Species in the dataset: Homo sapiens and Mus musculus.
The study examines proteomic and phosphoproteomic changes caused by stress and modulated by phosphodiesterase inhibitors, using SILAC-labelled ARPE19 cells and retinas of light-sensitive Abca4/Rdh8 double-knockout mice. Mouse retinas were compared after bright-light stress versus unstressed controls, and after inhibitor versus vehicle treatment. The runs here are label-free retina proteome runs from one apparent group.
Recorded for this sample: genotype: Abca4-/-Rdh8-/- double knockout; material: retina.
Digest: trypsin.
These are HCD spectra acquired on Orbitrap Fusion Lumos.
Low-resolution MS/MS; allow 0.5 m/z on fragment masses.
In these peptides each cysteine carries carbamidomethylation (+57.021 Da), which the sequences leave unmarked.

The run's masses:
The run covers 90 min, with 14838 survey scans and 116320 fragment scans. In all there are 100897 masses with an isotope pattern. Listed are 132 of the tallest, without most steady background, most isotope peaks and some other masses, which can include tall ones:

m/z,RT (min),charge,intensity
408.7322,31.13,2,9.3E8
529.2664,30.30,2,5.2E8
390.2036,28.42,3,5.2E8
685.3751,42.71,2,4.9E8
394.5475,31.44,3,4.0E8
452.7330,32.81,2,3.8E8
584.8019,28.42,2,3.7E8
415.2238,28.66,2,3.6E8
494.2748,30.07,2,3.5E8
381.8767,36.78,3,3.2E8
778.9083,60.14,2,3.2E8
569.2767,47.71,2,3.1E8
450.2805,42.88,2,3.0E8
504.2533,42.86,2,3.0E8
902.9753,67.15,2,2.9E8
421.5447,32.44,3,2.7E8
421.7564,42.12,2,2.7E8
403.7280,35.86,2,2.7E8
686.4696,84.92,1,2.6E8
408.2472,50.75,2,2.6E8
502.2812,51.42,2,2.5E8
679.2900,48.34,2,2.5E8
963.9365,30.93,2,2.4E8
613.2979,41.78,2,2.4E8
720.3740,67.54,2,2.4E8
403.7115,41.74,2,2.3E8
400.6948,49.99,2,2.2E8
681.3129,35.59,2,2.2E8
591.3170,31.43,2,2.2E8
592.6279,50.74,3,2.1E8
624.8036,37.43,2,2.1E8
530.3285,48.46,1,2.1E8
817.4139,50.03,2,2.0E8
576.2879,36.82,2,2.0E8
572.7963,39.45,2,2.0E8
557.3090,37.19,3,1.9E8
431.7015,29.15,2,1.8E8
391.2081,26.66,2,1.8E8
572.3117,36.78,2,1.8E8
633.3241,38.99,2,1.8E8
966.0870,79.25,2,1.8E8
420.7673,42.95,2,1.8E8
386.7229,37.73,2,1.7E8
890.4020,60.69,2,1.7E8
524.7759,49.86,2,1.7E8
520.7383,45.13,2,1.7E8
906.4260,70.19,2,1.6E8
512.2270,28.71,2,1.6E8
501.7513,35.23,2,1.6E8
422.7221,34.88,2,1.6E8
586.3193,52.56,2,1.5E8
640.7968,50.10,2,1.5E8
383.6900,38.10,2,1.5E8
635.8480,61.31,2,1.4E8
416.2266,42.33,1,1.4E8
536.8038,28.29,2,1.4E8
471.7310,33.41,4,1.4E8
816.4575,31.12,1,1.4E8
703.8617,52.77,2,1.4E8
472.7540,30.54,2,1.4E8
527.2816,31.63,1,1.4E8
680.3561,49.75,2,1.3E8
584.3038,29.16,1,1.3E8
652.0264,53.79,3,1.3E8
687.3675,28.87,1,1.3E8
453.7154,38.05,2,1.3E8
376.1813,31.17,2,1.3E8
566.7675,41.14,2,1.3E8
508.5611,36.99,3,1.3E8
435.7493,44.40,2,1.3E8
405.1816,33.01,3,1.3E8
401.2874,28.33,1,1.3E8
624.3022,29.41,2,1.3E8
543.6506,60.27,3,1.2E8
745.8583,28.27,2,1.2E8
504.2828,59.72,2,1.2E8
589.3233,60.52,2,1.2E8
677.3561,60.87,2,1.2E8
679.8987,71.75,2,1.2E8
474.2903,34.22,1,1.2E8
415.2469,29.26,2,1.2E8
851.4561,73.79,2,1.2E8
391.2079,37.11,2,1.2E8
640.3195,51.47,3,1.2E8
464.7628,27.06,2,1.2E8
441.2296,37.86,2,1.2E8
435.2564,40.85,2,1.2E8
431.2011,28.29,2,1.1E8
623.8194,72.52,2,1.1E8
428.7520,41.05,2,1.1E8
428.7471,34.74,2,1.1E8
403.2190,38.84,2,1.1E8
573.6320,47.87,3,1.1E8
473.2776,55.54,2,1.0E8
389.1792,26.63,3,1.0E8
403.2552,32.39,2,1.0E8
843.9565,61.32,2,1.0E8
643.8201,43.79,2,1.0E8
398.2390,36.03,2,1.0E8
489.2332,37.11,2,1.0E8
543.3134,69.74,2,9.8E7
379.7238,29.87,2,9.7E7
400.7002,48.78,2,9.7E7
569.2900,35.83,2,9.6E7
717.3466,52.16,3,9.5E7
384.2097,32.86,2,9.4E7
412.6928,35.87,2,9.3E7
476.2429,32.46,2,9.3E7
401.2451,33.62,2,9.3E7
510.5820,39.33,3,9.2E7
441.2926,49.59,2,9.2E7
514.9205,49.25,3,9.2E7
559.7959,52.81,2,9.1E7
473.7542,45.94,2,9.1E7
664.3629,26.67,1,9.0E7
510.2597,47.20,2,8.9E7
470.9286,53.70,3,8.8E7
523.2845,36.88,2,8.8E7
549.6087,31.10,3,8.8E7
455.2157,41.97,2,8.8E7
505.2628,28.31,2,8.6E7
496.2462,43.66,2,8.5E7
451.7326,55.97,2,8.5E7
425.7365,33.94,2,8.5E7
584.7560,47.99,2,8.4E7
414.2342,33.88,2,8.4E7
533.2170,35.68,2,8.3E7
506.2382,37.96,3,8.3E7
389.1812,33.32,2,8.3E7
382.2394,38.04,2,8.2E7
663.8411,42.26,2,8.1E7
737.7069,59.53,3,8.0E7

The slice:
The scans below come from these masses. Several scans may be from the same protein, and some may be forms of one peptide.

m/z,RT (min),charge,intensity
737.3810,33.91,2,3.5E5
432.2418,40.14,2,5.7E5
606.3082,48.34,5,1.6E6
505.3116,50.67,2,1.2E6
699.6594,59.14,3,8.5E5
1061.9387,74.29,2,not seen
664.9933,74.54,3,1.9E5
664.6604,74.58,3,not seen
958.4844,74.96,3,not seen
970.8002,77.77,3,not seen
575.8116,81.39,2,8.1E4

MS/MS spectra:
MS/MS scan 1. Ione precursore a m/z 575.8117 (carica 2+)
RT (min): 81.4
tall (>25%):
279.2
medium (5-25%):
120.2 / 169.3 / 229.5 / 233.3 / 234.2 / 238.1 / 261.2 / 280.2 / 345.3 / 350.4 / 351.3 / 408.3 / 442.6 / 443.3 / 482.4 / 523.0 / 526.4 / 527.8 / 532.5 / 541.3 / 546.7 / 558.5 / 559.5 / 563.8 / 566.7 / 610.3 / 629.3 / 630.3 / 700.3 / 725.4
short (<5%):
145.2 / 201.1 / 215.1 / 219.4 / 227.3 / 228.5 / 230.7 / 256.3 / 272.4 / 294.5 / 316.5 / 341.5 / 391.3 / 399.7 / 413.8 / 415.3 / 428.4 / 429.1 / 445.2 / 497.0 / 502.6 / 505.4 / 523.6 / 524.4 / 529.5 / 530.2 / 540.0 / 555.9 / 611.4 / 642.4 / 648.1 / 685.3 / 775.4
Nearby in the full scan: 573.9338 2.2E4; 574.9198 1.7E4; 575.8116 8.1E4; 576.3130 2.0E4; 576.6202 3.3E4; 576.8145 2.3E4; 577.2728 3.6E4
Top candidate: ATPASILFAPY, 99%
Annotated peaks: 279.2 y2; 350.4 y3; 120.2 immonium F; 261.2 y2-H2O; 610.3 y5; 351.3 y3 isotope; 541.3 b6; 428.4 b5; 611.4 y5 isotope

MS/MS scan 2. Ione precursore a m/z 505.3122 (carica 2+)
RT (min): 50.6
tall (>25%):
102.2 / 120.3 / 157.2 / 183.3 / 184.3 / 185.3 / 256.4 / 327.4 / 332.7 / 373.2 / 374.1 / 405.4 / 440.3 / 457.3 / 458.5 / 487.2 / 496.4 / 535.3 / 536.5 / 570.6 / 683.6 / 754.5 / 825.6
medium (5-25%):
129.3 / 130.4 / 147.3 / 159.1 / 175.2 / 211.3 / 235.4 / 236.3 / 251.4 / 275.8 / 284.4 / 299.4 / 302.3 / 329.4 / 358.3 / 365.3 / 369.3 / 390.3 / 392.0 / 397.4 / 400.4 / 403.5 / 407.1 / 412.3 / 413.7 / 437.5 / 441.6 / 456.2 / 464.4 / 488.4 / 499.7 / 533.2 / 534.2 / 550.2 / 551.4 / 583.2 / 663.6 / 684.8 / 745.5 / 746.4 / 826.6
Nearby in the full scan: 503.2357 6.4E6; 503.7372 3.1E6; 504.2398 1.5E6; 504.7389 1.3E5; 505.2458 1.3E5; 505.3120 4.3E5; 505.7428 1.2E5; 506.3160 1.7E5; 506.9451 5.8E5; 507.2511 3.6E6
Top candidate: LAAALLGAGPR, 99%
Annotated peaks: 457.3 y5; 570.6 y6; 185.3 b2; 496.4 precursor-H2O^2; 683.6 y7; 256.4 b3; 157.2 a2 or y1-H2O; 440.3 b5; 825.6 y9; 754.5 y8; 458.5 y5 isotope; 327.4 b4; 175.2 y1; 400.4 y4; 663.6 b8-H2O; 299.4 a4; 826.6 y9 isotope; 329.4 y3

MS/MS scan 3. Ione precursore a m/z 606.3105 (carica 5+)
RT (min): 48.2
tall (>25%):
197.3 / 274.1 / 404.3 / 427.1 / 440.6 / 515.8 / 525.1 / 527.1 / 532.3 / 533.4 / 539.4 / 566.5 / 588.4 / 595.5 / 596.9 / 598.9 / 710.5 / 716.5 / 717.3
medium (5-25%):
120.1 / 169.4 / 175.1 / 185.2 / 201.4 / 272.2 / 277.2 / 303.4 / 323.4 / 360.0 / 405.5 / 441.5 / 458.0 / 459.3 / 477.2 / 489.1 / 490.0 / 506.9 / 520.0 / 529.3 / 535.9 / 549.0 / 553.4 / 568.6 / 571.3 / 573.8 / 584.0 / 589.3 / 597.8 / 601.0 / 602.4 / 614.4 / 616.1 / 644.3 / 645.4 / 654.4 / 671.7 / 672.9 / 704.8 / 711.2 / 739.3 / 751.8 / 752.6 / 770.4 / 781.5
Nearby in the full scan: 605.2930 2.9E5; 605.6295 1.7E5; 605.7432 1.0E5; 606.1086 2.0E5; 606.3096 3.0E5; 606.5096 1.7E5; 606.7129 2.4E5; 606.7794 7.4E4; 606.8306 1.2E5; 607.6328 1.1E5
Top candidate: VHKEDDGVPVICQVEHPAVTGNLQTQR selected as M+1, 40% / anything else, 60%
Annotated peaks: 404.3 y3; 532.3 y4; 595.5 b11^2; 716.5 y19^3; 781.5 b7; 175.1 y1; 739.3 b13^2; 405.5 y3 isotope

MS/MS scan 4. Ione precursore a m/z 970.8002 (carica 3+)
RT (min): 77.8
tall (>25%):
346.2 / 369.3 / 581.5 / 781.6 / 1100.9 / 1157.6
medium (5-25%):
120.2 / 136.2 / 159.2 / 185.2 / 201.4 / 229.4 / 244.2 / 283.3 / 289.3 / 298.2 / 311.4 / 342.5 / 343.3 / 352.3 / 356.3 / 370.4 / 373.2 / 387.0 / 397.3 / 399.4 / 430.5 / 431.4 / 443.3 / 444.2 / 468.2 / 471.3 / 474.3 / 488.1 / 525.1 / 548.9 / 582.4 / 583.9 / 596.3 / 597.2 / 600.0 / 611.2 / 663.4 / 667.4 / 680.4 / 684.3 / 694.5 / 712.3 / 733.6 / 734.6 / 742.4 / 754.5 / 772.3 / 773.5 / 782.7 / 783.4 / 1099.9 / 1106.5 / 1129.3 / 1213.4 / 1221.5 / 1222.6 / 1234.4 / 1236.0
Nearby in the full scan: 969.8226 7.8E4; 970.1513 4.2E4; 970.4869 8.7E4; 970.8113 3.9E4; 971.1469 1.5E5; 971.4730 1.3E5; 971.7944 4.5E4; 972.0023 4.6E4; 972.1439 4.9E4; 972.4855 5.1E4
Top candidate: YFCQLYTDPPQESYTTITVLVPPR plus a sodium ion in place of a proton (+21.982 Da), site not determined, 40% / anything else, 60%
Annotated peaks: 369.3 y3; 781.6 y7; 581.5 y5; 468.2 y4; 680.4 y6; 370.4 y3 isotope; 1099.9 y19^2; 120.2 immonium F; 712.3 b5; 471.3 b3; 185.2 y3^2; 582.4 y5 isotope; 443.3 a3; 782.7 y7 isotope; 548.9 y10^2; 663.4 y6-NH3

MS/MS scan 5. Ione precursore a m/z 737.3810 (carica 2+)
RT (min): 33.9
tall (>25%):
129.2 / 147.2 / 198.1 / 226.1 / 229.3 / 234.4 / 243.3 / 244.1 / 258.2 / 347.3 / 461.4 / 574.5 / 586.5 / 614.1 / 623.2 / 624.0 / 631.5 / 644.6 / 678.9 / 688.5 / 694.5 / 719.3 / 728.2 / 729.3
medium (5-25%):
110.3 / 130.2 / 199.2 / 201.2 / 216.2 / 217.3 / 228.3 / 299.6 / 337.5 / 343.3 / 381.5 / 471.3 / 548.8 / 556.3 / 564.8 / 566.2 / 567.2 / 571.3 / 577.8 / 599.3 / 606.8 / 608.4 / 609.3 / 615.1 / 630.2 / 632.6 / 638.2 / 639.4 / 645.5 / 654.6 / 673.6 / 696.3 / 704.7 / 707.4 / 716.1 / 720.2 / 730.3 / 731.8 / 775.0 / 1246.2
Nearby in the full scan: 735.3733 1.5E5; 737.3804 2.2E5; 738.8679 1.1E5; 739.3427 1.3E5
Top candidate: VENKDDQALNLSK, 99%
Annotated peaks: 234.4 y2; 461.4 y4; 347.3 y3; 129.2 y1-H2O; 728.2 precursor-H2O^2; 147.2 y1; 229.3 b2; 574.5 y5; 586.5 b5; 216.2 y2-H2O; 471.3 b4; 201.2 a2; 343.3 b3

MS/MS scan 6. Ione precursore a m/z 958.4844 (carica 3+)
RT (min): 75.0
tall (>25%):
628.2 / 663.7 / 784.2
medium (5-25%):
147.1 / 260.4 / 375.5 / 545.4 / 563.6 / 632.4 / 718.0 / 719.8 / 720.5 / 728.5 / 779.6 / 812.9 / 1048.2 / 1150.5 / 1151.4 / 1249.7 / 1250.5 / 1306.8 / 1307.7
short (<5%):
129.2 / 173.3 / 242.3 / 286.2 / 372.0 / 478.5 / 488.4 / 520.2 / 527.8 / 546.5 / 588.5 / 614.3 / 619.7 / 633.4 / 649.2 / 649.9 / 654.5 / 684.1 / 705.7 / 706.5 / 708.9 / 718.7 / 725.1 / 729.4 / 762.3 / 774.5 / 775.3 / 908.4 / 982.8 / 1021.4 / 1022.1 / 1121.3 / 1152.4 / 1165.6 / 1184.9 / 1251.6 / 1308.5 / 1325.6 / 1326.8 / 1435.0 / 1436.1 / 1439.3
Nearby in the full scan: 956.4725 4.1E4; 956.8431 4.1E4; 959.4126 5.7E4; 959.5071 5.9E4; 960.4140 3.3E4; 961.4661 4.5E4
Top candidate: SISHYHETLGEALQGVELEFSGLDIK selected as M+1, 65% / SISHYHETLGEALQ(deam)GVELEFSGLDIK, 5% / anything else, 30%
Either deamidation, or the instrument picked a heavier isotope.
Annotated peaks (first sequence): 663.7 b12^2; 628.2 b11^2; 784.2 b14^2; 779.6 y7; 1306.8 y12; 719.8 b13^2; 632.4 y6; 545.4 y5; 1307.7 y12 isotope; 375.5 y3; 1150.5 y10; 1151.4 y10 isotope; 563.6 b10^2; 718.0 y13^2; 147.1 y1; 908.4 y8; 1021.4 y9; 1325.6 b12; 478.5 b8^2; 1121.3 b20^2; 173.3 a2; 488.4 y4; 1326.8 b12 isotope; 633.4 y6 isotope; 129.2 y1-H2O; 546.5 y5 isotope; 242.3 y2-H2O; 774.5 y14^2; 588.5 b5

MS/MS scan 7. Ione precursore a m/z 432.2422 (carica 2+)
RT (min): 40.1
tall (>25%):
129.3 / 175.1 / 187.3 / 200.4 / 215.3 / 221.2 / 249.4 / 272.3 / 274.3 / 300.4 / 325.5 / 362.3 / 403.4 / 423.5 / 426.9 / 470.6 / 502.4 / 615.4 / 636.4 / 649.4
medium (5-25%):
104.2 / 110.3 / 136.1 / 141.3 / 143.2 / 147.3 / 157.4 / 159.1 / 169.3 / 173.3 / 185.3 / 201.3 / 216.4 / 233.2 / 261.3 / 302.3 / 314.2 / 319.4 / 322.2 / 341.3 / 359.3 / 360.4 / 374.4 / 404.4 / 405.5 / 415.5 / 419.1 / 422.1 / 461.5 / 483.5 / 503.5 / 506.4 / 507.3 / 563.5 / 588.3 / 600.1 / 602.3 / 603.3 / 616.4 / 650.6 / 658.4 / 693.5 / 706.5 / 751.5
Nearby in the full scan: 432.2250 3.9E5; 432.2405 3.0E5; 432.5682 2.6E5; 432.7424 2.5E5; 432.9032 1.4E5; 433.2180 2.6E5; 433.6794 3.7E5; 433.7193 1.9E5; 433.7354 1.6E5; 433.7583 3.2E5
Top candidate: not identified

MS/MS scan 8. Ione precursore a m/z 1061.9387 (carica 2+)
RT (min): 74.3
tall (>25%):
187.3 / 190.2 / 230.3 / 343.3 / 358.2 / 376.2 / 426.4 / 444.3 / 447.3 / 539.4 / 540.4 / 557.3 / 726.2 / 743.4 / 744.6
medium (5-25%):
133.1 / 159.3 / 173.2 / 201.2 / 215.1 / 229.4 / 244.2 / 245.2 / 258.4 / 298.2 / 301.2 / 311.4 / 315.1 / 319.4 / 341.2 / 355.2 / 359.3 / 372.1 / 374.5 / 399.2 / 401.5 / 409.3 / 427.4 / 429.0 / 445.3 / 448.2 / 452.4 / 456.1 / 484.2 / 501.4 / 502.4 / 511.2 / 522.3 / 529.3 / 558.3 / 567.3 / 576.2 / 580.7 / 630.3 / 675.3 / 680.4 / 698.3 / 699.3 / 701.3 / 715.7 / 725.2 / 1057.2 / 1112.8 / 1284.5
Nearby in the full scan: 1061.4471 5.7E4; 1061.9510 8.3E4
Top candidate: DNLTLWTSDQQDEEAGEGN selected as M+1, 55% / DNLTLWTSDQQ(deam)DEEAGEGN, 15% / DNLTLWTSDQ(deam)QDEEAGEGN, 10% / anything else, 20%
Annotated peaks (first sequence): 426.4 b4-H2O; 539.4 b5-H2O; 230.3 b2; 343.3 b3; 190.2 y2; 444.3 b4; 743.4 b6; 447.3 y5; 376.2 y4; 557.3 b5; 540.4 b5-H2O isotope; 358.2 y4-H2O; 315.1 a3; 576.2 y6; 173.2 y2-NH3; 301.2 y3-H2O; 133.1 y1; 319.4 y3; 1284.5 b11-H2O; 159.3 immonium W; 558.3 b5 isotope; 445.3 b4 isotope; 448.2 y5 isotope; 529.3 a5

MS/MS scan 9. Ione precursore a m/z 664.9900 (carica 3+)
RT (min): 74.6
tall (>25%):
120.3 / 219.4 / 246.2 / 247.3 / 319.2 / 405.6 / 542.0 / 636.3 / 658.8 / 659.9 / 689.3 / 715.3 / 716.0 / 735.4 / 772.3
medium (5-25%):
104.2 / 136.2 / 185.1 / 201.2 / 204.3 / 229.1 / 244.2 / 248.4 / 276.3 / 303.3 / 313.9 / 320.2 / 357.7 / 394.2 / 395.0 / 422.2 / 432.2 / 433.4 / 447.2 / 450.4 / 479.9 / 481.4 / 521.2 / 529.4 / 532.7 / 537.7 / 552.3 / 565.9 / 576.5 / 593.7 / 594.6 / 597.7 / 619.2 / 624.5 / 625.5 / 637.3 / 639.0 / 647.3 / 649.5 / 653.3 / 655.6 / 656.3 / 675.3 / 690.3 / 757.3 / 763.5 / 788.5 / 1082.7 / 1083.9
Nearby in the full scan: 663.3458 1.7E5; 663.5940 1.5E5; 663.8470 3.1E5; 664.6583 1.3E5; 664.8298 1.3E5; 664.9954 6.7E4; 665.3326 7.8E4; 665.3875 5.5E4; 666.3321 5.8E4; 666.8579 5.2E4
Top candidate: MNGFIDQ(deam)IDGIVHFETR, 55% / MNGFIDQIDGIVHFETR selected as M+1, 35%
Either deamidation, or the instrument picked a heavier isotope.
Annotated peaks (first sequence): 658.8 y11^2; 120.3 immonium F; 772.3 y13^2; 716.0 y12^2; 405.6 y3; 689.3 y5; 246.2 b2; 653.3 b12^2; 788.5 y6; 104.2 immonium M; 303.3 b3; 229.1 b2-NH3; 450.4 b4; 276.3 y2; 479.9 y8^2; 552.3 y4; 432.2 b4-H2O; 395.0 y6^2; 690.3 y5 isotope; 537.7 y9^2 or b10-H2O^2

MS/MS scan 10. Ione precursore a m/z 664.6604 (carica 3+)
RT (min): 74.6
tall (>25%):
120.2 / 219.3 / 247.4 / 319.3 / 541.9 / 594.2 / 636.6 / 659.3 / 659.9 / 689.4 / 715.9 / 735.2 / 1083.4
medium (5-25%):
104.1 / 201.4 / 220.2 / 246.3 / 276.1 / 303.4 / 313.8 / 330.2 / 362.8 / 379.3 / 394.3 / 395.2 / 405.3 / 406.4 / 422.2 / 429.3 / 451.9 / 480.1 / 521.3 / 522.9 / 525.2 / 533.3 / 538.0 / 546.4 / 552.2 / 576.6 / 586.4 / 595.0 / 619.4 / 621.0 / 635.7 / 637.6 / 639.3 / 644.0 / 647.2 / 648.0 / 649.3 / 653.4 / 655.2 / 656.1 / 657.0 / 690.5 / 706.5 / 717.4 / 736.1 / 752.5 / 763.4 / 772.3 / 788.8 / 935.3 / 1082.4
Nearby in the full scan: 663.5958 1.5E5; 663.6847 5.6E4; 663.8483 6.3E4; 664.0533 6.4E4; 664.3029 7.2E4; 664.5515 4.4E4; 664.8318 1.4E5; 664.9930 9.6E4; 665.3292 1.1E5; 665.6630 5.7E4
Top candidate: MNGFIDQIDGIVHFETR, 99%
Annotated peaks: 120.2 immonium F; 594.2 y10^2; 689.4 y5; 772.3 y13^2; 104.1 immonium M; 276.1 y2; 405.3 y3; 303.4 b3; 690.5 y5 isotope; 246.3 b2; 480.1 y8^2; 552.2 y4; 546.4 b10^2 or b5-NH3

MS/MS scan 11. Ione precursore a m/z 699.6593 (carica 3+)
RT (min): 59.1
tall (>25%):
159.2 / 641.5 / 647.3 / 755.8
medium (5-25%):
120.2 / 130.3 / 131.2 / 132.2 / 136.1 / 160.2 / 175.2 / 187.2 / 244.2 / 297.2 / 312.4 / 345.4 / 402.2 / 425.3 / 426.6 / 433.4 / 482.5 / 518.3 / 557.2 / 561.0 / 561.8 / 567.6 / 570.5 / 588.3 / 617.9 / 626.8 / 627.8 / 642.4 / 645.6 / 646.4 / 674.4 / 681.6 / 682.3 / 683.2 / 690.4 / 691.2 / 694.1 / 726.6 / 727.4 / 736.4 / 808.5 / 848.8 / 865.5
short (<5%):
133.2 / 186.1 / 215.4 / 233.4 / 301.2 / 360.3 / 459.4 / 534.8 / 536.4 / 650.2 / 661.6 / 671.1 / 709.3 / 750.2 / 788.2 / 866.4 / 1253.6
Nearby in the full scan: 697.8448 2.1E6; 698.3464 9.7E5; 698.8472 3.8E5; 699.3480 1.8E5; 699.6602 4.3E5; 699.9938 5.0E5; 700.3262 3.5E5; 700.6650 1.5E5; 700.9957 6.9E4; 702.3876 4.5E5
Top candidate: ENEHHAFTCRVAGGSATPR, 99%
Annotated peaks: 647.3 b5; 641.5 b10^2 or b18^3; 755.8 b13^2; 645.6 y7; 694.1 precursor-H2O^3; 690.4 y13^2 or a6; 175.2 y1; 588.3 y6; 244.2 b2; 187.2 y3^2 or b3^2; 865.5 b7; 433.4 b7^2; 120.2 immonium F; 681.6 y13-H2O^2; 570.5 y6-H2O; 646.4 y7 isotope; 866.4 b7 isotope

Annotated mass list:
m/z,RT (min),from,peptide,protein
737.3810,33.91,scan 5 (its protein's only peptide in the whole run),VENKDDQALNLSK,Trarg1 (rests on one peptide)
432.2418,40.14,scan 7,not assigned,-
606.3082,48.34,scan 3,VHKEDDGVPVICQVEHPAVTGNLQTQR selected as M+1 (only a guess),"Cadm1, if the peptide is right"
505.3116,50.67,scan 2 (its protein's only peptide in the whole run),LAAALLGAGPR,Lactbl1 (rests on one peptide)
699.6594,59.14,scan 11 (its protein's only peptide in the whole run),ENEHHAFTCRVAGGSATPR,Tmem25 (rests on one peptide)
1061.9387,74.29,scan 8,DNLTLWTSDQQDEEAGEGN selected as M+1 (uncertain),"Ywhah, if the peptide is right"
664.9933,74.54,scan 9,MNGFIDQ(deam)IDGIVHFETR (uncertain),Cops4
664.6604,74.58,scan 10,MNGFIDQIDGIVHFETR,Cops4
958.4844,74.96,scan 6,SISHYHETLGEALQGVELEFSGLDIK selected as M+1 (uncertain),"Tm9sf3, if the peptide is right"
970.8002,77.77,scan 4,"YFCQLYTDPPQESYTTITVLVPPR and a sodium ion in place of a proton (+21.982 Da), position not fixed by the fragments (only a guess)","Cadm1, if the peptide is right"
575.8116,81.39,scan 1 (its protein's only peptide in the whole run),ATPASILFAPY,Znf385b (rests on one peptide)